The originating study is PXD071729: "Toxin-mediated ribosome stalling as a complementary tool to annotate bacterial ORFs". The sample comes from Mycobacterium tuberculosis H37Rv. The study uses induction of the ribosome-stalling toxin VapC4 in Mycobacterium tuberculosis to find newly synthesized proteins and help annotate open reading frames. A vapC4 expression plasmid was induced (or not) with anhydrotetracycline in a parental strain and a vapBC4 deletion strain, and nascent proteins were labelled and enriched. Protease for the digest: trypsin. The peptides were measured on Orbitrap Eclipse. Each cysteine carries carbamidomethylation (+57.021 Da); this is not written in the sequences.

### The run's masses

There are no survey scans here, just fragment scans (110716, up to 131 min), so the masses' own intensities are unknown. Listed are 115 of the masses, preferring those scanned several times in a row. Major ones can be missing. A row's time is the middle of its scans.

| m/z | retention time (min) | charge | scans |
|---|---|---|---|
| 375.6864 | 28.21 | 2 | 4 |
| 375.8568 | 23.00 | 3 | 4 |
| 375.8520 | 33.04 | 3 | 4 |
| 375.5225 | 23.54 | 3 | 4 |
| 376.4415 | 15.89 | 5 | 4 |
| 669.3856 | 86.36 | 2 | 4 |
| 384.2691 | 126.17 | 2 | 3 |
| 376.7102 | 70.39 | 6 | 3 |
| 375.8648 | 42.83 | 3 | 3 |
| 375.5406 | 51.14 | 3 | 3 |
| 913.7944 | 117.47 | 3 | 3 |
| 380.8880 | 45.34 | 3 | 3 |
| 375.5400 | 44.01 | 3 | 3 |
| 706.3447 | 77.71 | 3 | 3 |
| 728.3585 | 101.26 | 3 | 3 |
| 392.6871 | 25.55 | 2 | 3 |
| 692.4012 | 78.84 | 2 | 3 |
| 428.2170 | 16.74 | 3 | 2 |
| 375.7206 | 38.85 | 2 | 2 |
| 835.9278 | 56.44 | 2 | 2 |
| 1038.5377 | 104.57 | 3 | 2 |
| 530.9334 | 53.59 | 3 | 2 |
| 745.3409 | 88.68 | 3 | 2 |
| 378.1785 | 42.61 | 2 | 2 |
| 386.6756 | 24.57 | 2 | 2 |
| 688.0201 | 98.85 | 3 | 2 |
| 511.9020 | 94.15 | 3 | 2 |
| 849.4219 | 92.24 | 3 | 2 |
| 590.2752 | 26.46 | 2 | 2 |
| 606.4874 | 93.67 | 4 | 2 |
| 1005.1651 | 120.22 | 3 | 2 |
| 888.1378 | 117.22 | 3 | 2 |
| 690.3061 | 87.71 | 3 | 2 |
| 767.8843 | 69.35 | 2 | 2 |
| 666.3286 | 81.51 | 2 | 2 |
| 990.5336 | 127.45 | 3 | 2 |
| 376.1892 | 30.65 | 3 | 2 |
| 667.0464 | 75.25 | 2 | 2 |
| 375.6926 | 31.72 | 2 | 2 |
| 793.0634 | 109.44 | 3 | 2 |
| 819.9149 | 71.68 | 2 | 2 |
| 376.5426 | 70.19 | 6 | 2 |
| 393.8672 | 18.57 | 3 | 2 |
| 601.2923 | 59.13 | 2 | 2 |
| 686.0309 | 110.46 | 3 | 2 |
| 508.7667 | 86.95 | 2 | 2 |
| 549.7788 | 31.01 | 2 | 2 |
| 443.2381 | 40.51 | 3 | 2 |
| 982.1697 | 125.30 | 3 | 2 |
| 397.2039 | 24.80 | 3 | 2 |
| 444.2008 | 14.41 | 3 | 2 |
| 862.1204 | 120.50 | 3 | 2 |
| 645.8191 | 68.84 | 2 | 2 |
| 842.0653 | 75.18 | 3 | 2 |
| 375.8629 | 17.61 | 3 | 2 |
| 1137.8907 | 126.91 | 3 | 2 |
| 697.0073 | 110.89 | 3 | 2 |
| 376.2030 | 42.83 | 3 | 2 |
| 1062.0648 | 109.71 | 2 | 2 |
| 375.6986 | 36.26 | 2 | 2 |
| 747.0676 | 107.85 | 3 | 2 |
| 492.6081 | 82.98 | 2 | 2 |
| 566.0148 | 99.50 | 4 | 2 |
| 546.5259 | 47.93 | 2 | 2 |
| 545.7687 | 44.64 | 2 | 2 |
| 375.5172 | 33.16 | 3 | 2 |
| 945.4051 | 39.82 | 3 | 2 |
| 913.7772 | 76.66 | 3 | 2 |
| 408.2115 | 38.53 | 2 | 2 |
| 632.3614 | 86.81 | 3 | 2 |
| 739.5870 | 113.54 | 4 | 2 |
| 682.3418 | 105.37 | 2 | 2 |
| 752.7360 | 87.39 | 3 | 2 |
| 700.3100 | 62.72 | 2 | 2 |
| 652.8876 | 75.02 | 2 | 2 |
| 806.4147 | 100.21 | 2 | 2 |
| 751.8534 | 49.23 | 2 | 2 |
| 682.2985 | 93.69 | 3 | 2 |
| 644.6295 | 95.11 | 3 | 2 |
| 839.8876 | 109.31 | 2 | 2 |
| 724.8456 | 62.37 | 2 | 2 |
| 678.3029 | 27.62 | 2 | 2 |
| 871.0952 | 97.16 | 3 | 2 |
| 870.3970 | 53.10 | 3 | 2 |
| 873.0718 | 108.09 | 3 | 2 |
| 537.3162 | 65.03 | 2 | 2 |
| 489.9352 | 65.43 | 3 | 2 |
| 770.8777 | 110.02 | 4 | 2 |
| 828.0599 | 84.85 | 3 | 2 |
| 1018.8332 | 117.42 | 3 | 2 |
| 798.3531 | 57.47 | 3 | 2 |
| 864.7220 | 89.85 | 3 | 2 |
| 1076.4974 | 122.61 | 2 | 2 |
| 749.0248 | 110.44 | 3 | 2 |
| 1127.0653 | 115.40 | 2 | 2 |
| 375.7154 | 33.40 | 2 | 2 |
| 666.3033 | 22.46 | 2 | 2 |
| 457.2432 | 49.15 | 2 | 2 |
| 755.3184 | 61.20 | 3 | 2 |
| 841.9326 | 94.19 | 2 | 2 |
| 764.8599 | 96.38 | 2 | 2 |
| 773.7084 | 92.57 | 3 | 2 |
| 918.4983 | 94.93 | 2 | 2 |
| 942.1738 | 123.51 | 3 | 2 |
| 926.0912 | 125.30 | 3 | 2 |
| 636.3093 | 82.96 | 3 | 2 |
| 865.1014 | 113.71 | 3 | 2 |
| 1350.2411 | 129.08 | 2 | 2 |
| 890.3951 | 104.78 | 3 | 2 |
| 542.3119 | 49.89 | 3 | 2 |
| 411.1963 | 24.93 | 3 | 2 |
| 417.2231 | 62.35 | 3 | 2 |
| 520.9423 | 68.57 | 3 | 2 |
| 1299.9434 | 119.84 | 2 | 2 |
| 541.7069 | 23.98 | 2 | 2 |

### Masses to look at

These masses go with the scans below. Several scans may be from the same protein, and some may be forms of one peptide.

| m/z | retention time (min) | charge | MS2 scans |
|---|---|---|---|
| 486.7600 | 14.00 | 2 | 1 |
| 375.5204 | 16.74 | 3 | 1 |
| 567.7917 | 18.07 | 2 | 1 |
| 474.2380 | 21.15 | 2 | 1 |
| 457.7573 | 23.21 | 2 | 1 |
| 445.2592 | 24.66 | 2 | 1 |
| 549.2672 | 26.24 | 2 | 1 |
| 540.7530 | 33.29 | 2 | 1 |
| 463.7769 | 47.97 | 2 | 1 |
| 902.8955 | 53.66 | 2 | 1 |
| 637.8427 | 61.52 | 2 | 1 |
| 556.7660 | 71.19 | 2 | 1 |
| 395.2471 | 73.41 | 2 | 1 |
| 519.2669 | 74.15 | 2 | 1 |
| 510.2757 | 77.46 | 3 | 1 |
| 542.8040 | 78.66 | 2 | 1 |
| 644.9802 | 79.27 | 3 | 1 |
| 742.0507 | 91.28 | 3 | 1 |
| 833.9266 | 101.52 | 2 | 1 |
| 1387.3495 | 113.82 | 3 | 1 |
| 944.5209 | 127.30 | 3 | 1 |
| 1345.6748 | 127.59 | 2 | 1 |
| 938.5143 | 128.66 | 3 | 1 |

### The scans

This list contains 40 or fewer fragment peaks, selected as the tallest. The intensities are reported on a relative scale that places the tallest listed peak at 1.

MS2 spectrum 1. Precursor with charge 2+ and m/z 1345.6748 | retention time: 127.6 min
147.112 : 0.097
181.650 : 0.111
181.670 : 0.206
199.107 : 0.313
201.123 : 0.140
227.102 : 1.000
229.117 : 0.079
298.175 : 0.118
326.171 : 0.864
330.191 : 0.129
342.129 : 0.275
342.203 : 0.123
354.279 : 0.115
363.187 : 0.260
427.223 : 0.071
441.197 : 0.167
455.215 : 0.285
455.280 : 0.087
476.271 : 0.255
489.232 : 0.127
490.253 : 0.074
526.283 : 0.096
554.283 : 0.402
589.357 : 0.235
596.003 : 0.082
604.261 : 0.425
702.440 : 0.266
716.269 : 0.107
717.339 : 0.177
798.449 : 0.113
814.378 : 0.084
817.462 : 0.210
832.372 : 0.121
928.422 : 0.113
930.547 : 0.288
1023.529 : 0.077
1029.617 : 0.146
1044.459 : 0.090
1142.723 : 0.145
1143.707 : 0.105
ID: LDPEVYDIDDDEQLVLDLLLSEK isolated at M+1 (confident, 99%)
Source protein: Alanine aminotransferase (aspC, P9WQ91)
Peak labels: y(1) at 147.112, internal PE-CO at 199.107, a(2) at 201.123, internal PE at 227.102, b(2) at 229.117, a(3) at 298.175, b(3) at 326.171, internal DPE at 342.129, internal LDL at 342.203, y(3) at 363.187, internal DPEV at 441.197, b(4) at 455.215, y(4) at 476.271, internal PEVY at 489.232, b(5) at 554.283, y(5) at 589.357, internal PEVYD at 604.261, y(6) at 702.440, b(6) at 717.339, y(7) at 817.462, b(7) at 832.372, y(8) at 930.547, y(9) at 1029.617

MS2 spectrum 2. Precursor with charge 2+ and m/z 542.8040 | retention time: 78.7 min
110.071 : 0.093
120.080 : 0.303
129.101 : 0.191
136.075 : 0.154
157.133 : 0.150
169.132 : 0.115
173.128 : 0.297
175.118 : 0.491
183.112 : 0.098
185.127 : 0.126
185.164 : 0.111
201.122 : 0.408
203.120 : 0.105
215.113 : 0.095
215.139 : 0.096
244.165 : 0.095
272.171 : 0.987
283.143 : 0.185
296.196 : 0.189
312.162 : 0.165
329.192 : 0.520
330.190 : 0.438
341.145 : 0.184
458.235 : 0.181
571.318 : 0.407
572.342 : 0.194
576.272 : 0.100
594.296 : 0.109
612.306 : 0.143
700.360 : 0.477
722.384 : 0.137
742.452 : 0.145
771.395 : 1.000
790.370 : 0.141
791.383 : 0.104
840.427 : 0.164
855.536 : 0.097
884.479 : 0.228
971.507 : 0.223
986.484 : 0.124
ID: LSIAELEPGR (confident, 99%)
Source protein: Ligand-binding SRPBCC domain-containing protein (Rv1443c, O06816)
Peak labels: internal IA-CO at 157.133, a(2) at 173.128, y(1) at 175.118, b(2)-H2O at 183.112, internal IA at 185.127, b(2) at 201.122, y(2)-NH3 at 215.113, b(3)-H2O at 296.196, y(3)-NH3 at 312.162, y(3) at 329.192, y(4) at 458.235, y(5) at 571.318, y(6) at 700.360, y(7) at 771.395, y(8) at 884.479, y(9) at 971.507

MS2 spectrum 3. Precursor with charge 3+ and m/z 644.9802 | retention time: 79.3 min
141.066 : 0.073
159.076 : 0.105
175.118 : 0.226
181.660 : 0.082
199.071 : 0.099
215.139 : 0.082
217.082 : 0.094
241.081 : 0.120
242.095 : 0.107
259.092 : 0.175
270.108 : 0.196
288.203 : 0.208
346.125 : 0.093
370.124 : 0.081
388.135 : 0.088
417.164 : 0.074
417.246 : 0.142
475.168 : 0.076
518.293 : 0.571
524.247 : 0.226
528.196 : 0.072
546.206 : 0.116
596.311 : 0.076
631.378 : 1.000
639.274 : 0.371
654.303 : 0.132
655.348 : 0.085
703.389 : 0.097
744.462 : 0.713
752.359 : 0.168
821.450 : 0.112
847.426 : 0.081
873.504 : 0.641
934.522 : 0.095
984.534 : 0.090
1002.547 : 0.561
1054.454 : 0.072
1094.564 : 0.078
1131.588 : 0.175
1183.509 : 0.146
ID: EVGVDTGGCNIQFAVNPR (tentative, 60%)
Source protein: Carbamoyl phosphate synthase large chain (carB, P9WPK3), if the peptide is right
Peak labels: y(1) at 175.118, y(6) at 703.389
Likely interfering peptide: ASEEEILTEIR (2+, m/z 645.33): b(2) at 159.076, y(2) at 288.203, b(4) at 417.164, y(3) at 417.246, y(4) at 518.293, b(5) at 546.206, y(5) at 631.378, y(6) at 744.462, y(7) at 873.504, y(8) at 1002.547, y(9) at 1131.588

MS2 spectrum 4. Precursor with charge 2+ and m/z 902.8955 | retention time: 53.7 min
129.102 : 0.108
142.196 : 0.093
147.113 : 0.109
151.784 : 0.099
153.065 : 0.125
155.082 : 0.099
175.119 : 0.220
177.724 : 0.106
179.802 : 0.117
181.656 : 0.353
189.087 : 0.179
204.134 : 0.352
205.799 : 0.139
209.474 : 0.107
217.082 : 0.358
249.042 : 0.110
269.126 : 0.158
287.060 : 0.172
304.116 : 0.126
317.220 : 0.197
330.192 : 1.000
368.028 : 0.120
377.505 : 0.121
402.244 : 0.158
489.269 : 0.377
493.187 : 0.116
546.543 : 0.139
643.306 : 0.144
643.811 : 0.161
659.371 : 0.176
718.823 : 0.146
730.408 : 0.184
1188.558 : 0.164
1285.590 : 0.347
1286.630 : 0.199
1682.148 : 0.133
ID: SETDSPGNGDDAGIGDIGK (confident, 99%)
Source protein: Phospholipid/glycerol acyltransferase domain-containing protein (Rv1428c, O06830)
Peak labels: y(1)-H2O at 129.102, y(1) at 147.113, a(2) at 189.087, y(2) at 204.134, b(2) at 217.082, internal PGN at 269.126, internal TDS at 304.116, y(3) at 317.220, y(5) at 489.269, y(14)^2+ at 643.306, y(14)^2+ iso1 at 643.811, y(7) at 659.371, y(8) at 730.408, y(13) at 1188.558, y(14) at 1285.590

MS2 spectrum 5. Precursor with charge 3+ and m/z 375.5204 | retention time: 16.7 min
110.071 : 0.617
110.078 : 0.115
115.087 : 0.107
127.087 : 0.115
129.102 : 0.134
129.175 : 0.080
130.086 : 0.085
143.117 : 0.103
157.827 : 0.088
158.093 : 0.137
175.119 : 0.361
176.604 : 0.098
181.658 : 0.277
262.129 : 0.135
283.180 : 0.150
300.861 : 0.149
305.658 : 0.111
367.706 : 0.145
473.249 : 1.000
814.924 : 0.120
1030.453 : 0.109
ID: unknown

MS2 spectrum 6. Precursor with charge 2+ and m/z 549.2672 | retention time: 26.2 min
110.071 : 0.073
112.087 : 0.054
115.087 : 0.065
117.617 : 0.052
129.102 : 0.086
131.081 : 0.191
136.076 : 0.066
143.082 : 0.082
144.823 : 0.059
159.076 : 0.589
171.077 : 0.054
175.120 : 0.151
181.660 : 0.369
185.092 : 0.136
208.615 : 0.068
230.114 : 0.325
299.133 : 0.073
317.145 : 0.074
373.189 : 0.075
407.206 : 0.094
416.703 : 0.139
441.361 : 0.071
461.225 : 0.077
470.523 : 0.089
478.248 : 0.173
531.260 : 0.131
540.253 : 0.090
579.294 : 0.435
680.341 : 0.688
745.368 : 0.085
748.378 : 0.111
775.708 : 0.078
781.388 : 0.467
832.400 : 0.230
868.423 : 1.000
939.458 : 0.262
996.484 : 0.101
ID: TGASTTTATMR (confident, 99%)
Source protein: Acetylornithine aminotransferase (argD, P9WPZ7)
Peak labels: R-NH3 immonium at 112.087, a(2) at 131.081, b(2) at 159.076, y(1) at 175.120, b(3) at 230.114, b(4)-H2O at 299.133, b(4) at 317.145, y(3) at 407.206, y(4)-NH3 at 461.225, y(4) at 478.248, y(5) at 579.294, y(6) at 680.341, y(7) at 781.388, y(8) at 868.423, y(9) at 939.458, y(10) at 996.484

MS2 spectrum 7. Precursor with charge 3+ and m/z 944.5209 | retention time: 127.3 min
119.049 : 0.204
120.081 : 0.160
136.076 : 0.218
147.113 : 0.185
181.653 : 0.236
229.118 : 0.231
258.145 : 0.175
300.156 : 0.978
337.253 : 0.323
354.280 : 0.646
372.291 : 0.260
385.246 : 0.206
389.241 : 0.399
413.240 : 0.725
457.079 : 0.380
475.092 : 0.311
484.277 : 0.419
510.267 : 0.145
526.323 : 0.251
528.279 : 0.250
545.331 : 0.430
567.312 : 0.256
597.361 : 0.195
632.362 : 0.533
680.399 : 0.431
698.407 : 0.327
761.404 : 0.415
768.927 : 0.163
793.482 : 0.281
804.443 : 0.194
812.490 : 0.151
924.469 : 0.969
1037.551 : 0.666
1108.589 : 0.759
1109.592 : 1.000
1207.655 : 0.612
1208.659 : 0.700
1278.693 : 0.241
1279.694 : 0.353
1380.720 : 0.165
ID: IDALLATLGGQTALNTAVALYESGVLEK (confident, 99%)
Source protein: Carbamoyl phosphate synthase large chain (carB, P9WPK3)
Peak labels: Y immonium at 136.076, y(1) at 147.113, b(2) at 229.118, y(2)-H2O at 258.145, b(3) at 300.156, a(4) at 385.246, y(3) at 389.241, b(4) at 413.240, b(5) at 526.323, y(5) at 545.331, b(6) at 597.361, y(6) at 632.362, b(7)-H2O at 680.399, b(7) at 698.407, y(7) at 761.404, b(8)-H2O at 793.482, y(8) at 924.469, y(9) at 1037.551, y(10) at 1108.589, y(22)-NH3^2+ at 1109.592, y(11) at 1207.655, b(13)-NH3 at 1208.659, y(12) at 1278.693, y(12) iso1 at 1279.694

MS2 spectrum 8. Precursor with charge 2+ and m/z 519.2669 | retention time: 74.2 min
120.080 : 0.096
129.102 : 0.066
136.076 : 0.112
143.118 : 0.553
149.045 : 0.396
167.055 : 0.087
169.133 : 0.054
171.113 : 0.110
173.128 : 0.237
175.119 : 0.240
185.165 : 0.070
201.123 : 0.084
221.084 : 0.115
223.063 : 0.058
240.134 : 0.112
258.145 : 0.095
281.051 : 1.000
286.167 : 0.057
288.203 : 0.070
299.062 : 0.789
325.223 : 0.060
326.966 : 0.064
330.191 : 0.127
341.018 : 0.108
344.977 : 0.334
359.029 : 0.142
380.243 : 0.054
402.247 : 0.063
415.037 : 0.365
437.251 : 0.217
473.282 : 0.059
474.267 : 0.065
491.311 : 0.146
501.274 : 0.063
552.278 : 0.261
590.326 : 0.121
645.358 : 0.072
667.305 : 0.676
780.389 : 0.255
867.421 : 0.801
ID: GLSLDDVYR (confident, 99%)
Source protein: Phosphoribosyl-ATP pyrophosphatase (hisE, P9WMM9)
Peak labels: Y immonium at 136.076, a(2) at 143.118, b(2) at 171.113, internal LS-CO at 173.128, y(1) at 175.119, internal LS at 201.123, b(3)-H2O at 240.134, b(3) at 258.145, y(3) at 437.251, y(4) at 552.278, y(5) at 667.305, y(6) at 780.389, y(7) at 867.421

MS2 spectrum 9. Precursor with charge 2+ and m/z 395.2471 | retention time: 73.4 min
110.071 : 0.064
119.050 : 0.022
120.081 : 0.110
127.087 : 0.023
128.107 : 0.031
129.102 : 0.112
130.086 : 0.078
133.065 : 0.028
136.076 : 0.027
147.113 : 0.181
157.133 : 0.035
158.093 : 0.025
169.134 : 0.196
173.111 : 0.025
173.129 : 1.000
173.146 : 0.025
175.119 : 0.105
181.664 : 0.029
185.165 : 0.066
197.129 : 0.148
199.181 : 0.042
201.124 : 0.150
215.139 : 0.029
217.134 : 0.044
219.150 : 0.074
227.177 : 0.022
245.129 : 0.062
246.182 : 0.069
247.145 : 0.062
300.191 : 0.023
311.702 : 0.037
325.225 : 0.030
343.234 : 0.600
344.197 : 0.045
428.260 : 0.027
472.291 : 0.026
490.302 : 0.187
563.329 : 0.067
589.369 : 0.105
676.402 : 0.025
ID: SLVFPVK (confident, 99%)
Source protein: Carbamoyl phosphate synthase large chain (carB, P9WPK3)
Peak labels: F immonium at 120.081, y(1)-H2O at 129.102, y(1)-NH3 at 130.086, y(1) at 147.113, internal PV-CO at 169.134, a(2) at 173.129, internal PV at 197.129, b(2) at 201.124, internal FP-CO at 217.134, internal VF-CO at 219.150, internal FP at 245.129, y(2) at 246.182, internal VF at 247.145, b(3) at 300.191, y(3)-H2O at 325.225, y(3) at 343.234, internal VFP at 344.197, y(4)-H2O at 472.291, y(4) at 490.302, y(5) at 589.369

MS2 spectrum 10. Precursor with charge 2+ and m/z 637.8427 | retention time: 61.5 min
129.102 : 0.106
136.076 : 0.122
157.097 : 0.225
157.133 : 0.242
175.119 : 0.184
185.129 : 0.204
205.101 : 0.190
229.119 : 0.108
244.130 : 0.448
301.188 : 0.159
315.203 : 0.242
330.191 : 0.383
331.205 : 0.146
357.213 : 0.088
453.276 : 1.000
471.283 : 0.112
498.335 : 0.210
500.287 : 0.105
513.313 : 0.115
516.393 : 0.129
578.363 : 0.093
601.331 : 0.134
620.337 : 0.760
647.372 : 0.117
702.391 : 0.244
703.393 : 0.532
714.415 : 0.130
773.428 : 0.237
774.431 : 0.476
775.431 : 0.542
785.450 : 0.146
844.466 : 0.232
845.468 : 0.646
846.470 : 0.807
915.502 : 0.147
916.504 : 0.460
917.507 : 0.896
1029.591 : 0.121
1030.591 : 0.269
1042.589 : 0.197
ID: TMGSLALTGQPAK (fairly confident, 90%)
Source protein: Acetylornithine aminotransferase (argD, P9WPZ7)
Peak labels: y(1)-H2O at 129.102, a(2) at 205.101, y(3) at 315.203, y(5) at 500.287, y(6) at 601.331, y(7) at 714.415, y(8) at 785.450, y(11) at 1042.589

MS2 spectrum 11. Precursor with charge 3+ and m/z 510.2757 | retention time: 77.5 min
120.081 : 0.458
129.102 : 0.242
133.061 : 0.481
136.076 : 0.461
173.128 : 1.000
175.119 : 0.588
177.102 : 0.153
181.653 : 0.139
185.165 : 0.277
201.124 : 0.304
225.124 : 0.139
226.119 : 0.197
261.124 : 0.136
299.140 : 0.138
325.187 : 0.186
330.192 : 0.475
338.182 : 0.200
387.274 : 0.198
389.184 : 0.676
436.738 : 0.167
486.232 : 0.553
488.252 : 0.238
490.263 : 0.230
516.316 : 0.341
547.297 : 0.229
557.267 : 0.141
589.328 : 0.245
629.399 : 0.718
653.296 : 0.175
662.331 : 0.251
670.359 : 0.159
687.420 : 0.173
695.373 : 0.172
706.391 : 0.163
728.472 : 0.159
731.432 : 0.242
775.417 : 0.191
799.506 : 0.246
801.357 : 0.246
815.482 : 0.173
ID: KGDNAPM[+15.9949]AVIELVR (confident, 99%)
Source protein: Large ribosomal subunit protein bL17 (rplQ, P9WHD3)
Peak labels: y(1) at 175.119, y(3) at 387.274, b(5) at 486.232, y(4) at 516.316, y(5) at 629.399, y(6) at 728.472, y(7) at 799.506, b(8) at 801.357

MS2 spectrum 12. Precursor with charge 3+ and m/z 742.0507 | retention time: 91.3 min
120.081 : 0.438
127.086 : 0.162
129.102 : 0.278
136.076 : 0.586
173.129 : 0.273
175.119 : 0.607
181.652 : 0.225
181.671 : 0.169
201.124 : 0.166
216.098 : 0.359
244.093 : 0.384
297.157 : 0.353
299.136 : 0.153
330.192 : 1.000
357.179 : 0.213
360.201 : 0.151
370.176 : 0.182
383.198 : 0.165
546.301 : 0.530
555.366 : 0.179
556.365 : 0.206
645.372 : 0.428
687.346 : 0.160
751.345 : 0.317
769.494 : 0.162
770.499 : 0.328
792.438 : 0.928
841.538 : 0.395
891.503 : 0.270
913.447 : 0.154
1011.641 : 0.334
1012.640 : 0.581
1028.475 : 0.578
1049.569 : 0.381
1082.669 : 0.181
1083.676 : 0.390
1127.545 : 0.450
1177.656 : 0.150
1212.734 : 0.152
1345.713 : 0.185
ID: SQTAAYGSLPAQGTVFVSVANR (fairly confident, 90%)
Source protein: Carbamoyl phosphate synthase large chain (carB, P9WPK3)
Peak labels: F immonium at 120.081, Y immonium at 136.076, internal SL-CO at 173.129, y(1) at 175.119, internal SL at 201.124, b(2) at 216.098, internal PAQ at 297.157, b(3)-H2O at 299.136, y(3) at 360.201, b(4)-H2O at 370.176, y(5) at 546.301, y(6) at 645.372, y(7) at 792.438, y(8) at 891.503, y(10) at 1049.569, y(11) at 1177.656, y(13) at 1345.713

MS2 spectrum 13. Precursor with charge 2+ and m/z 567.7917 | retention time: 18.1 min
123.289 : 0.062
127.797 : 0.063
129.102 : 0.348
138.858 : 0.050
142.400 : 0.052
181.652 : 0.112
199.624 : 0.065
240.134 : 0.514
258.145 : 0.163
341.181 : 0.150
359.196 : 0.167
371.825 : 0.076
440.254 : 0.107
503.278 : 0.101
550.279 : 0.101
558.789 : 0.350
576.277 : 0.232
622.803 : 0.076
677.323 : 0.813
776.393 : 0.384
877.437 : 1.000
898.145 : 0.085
ID: EKTVTSEANR (confident, 99%)
Source protein: Large ribosomal subunit protein bL17 (rplQ, P9WHD3)
Peak labels: b(2)-H2O at 240.134, b(2) at 258.145, b(3)-H2O at 341.181, b(3) at 359.196, b(4)-H2O at 440.254, y(9)^2+ at 503.278, precursor-H2O^2+ at 558.789, y(5) at 576.277, y(6) at 677.323, y(7) at 776.393, y(8) at 877.437

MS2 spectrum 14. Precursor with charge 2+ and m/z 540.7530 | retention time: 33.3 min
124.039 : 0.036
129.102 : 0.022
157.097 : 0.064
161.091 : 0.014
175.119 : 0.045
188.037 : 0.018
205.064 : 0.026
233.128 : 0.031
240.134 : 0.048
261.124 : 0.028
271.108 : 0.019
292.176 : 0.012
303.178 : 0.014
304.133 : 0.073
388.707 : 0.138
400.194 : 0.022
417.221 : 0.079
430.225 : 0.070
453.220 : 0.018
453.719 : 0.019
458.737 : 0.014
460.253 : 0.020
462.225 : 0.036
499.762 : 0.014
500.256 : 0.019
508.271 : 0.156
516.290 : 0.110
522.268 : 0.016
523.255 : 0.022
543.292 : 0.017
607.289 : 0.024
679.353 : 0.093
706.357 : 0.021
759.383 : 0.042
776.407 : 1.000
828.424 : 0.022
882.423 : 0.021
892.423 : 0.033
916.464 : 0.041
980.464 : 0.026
ID: STGEVM[+15.9949]GIDR (fairly confident, 90%)
Source protein: Carbamoyl phosphate synthase large chain (carB, P9WPK3)
Peak labels: a(2) at 161.091, y(1) at 175.119, y(4) at 460.253, y(5)-CH4SO at 543.292, y(5) at 607.289, y(6) at 706.357, y(8)-CH4SO at 828.424, y(8) at 892.423
Likely interfering peptide: VGM[+15.9949]PYVNQR (2+, m/z 540.27): b(2) at 157.097, y(2) at 303.178, b(3) at 304.133, y(3) at 417.221, y(4) at 516.290, y(5) at 679.353, y(6) at 776.407, y(8) at 980.464

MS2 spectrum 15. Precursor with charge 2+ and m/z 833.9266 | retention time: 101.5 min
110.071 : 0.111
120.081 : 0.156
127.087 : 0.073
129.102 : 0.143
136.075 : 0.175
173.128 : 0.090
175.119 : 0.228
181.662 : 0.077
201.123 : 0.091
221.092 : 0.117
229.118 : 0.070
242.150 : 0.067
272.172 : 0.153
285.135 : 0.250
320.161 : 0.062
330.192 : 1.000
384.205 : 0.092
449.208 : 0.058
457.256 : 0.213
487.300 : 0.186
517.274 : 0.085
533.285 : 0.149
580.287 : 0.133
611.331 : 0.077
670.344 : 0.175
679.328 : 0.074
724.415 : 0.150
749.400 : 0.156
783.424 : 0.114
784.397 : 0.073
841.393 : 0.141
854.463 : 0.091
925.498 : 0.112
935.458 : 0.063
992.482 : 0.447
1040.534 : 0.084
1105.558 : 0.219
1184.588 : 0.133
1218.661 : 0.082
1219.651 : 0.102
ID: YGVELIGADFDAIQR (confident, 99%)
Source protein: Carbamoyl phosphate synthase large chain (carB, P9WPK3)
Peak labels: F immonium at 120.081, Y immonium at 136.075, y(1) at 175.119, b(2) at 221.092, internal IGA at 242.150, b(3) at 320.161, b(4) at 449.208, y(4) at 487.300, y(6) at 749.400, y(8) at 935.458, y(9) at 992.482, y(10) at 1105.558, y(11) at 1218.661

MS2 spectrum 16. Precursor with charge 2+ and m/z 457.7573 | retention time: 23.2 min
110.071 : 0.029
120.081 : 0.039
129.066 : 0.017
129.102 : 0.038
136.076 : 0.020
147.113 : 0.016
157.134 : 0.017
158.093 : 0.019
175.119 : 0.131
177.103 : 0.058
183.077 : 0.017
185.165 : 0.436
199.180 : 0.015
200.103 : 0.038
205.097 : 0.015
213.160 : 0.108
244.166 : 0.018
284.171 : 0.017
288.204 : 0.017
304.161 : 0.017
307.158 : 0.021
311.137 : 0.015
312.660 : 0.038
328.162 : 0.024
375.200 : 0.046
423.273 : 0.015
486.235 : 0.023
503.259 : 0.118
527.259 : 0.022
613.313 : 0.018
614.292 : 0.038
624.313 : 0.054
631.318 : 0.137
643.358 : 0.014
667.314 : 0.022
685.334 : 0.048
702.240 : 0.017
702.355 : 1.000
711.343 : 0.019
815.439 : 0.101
ID: VIAQQAER (confident, 99%)
Source protein: Carbamoyl phosphate synthase large chain (carB, P9WPK3)
Peak labels: y(1)-NH3 at 158.093, y(1) at 175.119, a(2) at 185.165, internal AQ at 200.103, b(2) at 213.160, y(2) at 304.161, y(5)-H2O^2+ at 307.158, internal AQQ at 328.162, y(3) at 375.200, y(4)-NH3 at 486.235, y(4) at 503.259, y(5)-H2O at 613.313, y(5)-NH3 at 614.292, y(5) at 631.318, y(6)-NH3 at 685.334, y(6) at 702.355, y(7) at 815.439

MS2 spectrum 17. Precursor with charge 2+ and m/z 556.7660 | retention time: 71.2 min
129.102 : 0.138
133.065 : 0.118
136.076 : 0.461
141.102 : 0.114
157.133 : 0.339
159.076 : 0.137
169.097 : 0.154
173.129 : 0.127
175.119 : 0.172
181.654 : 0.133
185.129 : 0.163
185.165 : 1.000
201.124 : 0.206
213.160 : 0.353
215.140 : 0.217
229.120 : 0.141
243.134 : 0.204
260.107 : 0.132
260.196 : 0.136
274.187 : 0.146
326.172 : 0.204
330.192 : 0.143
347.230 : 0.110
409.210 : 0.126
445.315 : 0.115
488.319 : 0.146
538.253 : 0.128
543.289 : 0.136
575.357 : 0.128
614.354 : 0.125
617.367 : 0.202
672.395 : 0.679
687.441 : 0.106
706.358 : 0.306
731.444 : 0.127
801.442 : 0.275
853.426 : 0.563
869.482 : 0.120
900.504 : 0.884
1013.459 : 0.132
ID: VCFTMAEVR (confident, 99%)
Source protein: Carbamoyl phosphate synthase large chain (carB, P9WPK3)
Peak labels: y(1) at 175.119, b(2) at 260.107, y(2) at 274.187, y(6) at 706.358, y(7) at 853.426, y(8) at 1013.459
Likely interfering peptide: VIVEPDLTVK (2+, m/z 556.83): b(2) at 213.160, y(3) at 347.230, y(6) at 672.395, y(7) at 801.442, y(8) at 900.504

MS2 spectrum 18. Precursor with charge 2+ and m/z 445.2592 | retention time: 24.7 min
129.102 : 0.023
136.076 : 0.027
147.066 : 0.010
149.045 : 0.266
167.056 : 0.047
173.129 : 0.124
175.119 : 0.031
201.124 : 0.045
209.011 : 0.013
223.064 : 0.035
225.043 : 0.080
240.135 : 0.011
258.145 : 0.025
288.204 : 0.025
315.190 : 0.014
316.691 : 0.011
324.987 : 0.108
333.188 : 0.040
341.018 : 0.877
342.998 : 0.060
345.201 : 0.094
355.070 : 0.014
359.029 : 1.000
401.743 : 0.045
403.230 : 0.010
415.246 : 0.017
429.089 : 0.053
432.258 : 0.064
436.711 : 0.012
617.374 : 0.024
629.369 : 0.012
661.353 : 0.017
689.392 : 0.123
ID: GISVLSGTR (fairly confident, 90%)
Source protein: Uncharacterized protein Rv3660c (Rv3660c, P9WKX7)
Peak labels: y(1) at 175.119, b(3)-H2O at 240.135, b(3) at 258.145, y(6)^2+ at 316.691, y(3) at 333.188

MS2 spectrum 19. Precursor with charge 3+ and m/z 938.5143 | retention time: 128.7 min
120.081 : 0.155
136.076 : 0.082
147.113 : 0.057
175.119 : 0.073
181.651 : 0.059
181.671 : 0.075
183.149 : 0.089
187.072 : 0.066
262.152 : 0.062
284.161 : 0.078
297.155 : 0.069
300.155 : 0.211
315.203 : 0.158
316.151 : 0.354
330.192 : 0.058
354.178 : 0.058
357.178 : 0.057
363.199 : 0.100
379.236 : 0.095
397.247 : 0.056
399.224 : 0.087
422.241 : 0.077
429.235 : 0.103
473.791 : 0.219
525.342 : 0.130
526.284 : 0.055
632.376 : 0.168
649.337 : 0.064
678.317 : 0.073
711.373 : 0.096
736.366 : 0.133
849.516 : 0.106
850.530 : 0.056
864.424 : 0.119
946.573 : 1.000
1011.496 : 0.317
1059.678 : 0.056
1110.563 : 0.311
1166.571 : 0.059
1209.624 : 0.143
ID: SDILPISFGFPFGFSAAIPPNLPLPAK (fairly confident, 90%)
Source protein: Phospholipid/glycerol acyltransferase domain-containing protein (Rv1428c, O06830)
Peak labels: F immonium at 120.081, y(1) at 147.113, y(3) at 315.203, b(3) at 316.151, internal AIPP at 379.236, internal IPPN at 422.241, b(4) at 429.235, y(9)^2+ at 473.791, y(5) at 525.342, b(5) at 526.284, internal PPNLPL at 632.376, internal PISFGF at 649.337, y(8) at 849.516, y(9) at 946.573
Likely interfering peptide: DALVSTFQDLYGPAQVVFQEMITSR (3+, m/z 939.14): y(1) at 175.119, b(2) at 187.072, y(2) at 262.152, b(3) at 300.155, y(3) at 363.199, b(4) at 399.224, y(6) at 736.366, y(7) at 864.424, y(8) at 1011.496, y(9) at 1110.563, y(10) at 1209.624

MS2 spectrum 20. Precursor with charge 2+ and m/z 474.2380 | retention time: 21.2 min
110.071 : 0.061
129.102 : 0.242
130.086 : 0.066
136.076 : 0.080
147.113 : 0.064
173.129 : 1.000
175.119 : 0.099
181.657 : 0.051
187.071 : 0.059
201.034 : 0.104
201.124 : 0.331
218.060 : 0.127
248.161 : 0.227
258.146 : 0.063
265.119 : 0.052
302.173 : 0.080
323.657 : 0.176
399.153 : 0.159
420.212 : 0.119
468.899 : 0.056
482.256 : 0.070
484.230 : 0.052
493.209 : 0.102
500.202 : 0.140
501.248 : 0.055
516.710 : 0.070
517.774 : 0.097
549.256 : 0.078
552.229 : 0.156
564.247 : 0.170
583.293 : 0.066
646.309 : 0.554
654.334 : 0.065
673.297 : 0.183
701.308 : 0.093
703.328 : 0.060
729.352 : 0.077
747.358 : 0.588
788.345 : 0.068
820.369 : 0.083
ID: TVTPEGDTK (confident, 99%)
Source protein: Ligand-binding SRPBCC domain-containing protein (Rv1443c, O06816)
Peak labels: y(1)-H2O at 129.102, y(1)-NH3 at 130.086, y(1) at 147.113, a(2) at 173.129, internal EG at 187.071, b(2) at 201.124, y(2) at 248.161, b(3) at 302.173, y(6)^2+ at 323.657, internal PEGD at 399.153, y(4) at 420.212, internal PEGDT at 500.202, y(5) at 549.256, y(6) at 646.309, y(7)-H2O at 729.352, y(7) at 747.358

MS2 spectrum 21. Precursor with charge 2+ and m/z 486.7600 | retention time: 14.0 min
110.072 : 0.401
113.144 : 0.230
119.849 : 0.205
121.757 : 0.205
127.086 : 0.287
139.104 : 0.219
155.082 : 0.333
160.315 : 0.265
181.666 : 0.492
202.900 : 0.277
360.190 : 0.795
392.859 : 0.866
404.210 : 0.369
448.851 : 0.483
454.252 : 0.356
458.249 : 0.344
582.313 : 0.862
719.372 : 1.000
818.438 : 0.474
ID: GPVHQHAAR (fairly confident, 95%)
Source protein: Alanine aminotransferase (aspC, P9WQ91)
Peak labels: H immonium at 110.072, a(2) at 127.086, b(2) at 155.082, y(6)^2+ at 360.190, y(4) at 454.252, y(8)^2+ at 458.249, y(5) at 582.313, y(6) at 719.372, y(7) at 818.438

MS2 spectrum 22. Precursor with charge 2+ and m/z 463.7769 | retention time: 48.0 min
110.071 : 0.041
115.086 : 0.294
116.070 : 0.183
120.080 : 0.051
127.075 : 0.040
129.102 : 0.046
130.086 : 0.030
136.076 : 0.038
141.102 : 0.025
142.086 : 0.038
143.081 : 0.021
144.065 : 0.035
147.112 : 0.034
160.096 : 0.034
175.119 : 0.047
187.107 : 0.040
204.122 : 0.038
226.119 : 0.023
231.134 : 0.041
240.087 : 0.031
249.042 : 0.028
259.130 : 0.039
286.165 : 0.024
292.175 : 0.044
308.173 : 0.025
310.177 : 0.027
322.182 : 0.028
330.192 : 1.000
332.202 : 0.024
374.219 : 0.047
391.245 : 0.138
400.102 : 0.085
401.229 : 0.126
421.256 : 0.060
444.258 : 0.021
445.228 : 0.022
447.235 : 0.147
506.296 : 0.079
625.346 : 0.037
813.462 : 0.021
ID: LGIHPVYK (fairly confident, 90%)
Source protein: Carbamoyl phosphate synthase large chain (carB, P9WPK3)
Peak labels: H immonium at 110.071, y(1)-H2O at 129.102, y(1)-NH3 at 130.086, Y immonium at 136.076, y(1) at 147.112, y(2) at 310.177, y(5)^2+ at 322.182, b(4) at 421.256, y(4) at 506.296, y(7) at 813.462

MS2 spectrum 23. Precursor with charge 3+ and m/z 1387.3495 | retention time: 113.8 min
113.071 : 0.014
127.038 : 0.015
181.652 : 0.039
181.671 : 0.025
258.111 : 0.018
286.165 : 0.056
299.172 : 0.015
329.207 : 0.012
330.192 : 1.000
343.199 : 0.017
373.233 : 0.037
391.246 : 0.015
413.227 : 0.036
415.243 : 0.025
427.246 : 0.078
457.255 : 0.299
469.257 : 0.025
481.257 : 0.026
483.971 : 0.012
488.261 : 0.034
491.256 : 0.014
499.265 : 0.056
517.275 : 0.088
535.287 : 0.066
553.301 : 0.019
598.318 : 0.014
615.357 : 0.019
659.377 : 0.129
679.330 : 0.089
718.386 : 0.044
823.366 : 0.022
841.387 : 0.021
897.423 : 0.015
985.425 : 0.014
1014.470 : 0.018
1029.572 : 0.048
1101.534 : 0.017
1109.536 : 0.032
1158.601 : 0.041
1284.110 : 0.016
ID: AEGLQVSLVNSNPATIMTDPEFADHTYVEPITPAFVER isolated at M+1 (tentative, 55%)
Source protein: Carbamoyl phosphate synthase large chain (carB, P9WPK3), if the peptide is right
Peak labels: b(3) at 258.111, b(6) at 598.318, y(6) at 718.386, y(9) at 1029.572, y(19)^2+ at 1109.536, y(10) at 1158.601

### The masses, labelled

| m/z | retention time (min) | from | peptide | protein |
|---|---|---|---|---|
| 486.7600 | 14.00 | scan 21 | GPVHQHAAR | aspC |
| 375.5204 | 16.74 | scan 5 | unlabelled | - |
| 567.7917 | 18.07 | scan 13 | EKTVTSEANR | rplQ |
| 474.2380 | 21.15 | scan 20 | TVTPEGDTK | Ligand-binding SRPBCC domain-containing protein (O06816) |
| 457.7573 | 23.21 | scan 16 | VIAQQAER | carB |
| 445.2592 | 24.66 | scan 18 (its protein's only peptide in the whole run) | GISVLSGTR | Rv3660c (rests on one peptide) |
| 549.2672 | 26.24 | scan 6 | TGASTTTATMR | argD |
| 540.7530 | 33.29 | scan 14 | STGEVM[+15.9949]GIDR | carB |
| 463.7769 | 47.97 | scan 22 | LGIHPVYK | carB |
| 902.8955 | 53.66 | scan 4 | SETDSPGNGDDAGIGDIGK | Phospholipid/glycerol acyltransferase domain-containing protein (O06830) |
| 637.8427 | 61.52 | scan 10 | TMGSLALTGQPAK | argD |
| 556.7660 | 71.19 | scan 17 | VCFTMAEVR | carB |
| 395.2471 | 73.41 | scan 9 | SLVFPVK | carB |
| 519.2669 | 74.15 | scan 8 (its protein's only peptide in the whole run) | GLSLDDVYR | hisE (rests on one peptide) |
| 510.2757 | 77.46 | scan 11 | KGDNAPM[+15.9949]AVIELVR | rplQ |
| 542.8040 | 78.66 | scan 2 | LSIAELEPGR | Ligand-binding SRPBCC domain-containing protein (O06816) |
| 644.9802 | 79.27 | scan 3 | EVGVDTGGCNIQFAVNPR (uncertain) | carB, if the peptide is right |
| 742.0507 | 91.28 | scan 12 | SQTAAYGSLPAQGTVFVSVANR | carB |
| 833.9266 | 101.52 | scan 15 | YGVELIGADFDAIQR | carB |
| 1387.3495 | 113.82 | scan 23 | AEGLQVSLVNSNPATIMTDPEFADHTYVEPITPAFVER isolated at M+1 (uncertain) | carB, if the peptide is right |
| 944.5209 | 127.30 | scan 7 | IDALLATLGGQTALNTAVALYESGVLEK | carB |
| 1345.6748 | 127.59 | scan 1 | LDPEVYDIDDDEQLVLDLLLSEK isolated at M+1 | aspC |
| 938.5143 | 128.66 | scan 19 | SDILPISFGFPFGFSAAIPPNLPLPAK | Phospholipid/glycerol acyltransferase domain-containing protein (O06830) |

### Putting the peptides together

- Scans 1 and 21: 2 peptides of Alanine aminotransferase (aspC, P9WQ91). These scans cover residues 43-51 and 363-385 of its 429 residues.
- Scans 2 and 20: 2 peptides of Ligand-binding SRPBCC domain-containing protein (Rv1443c, O06816). These scans cover residues 81-90 and 109-117 of its 161 residues.
- Scans 4 and 19: 2 peptides of Phospholipid/glycerol acyltransferase domain-containing protein (Rv1428c, O06830). These scans cover residues 2-20 and 200-226 of its 275 residues.
- Scans 6 and 10: 2 peptides of Acetylornithine aminotransferase (argD, P9WPZ7). These scans cover residues 2-12 and 143-155 of its 400 residues.
- Scans 7, 9, 12, 14, 15, 16, 17 and 22: 8 peptides of Carbamoyl phosphate synthase large chain (carB, P9WPK3). These scans cover residues 77-84, 88-130, 153-161, 522-529, 942-951, 960-981 and 985-991 of its 1115 residues. Scans 3 and 23 may belong here too.
- Scans 11 and 13: 2 peptides of Large ribosomal subunit protein bL17 (rplQ, P9WHD3). These scans cover residues 104-127 of its 180 residues.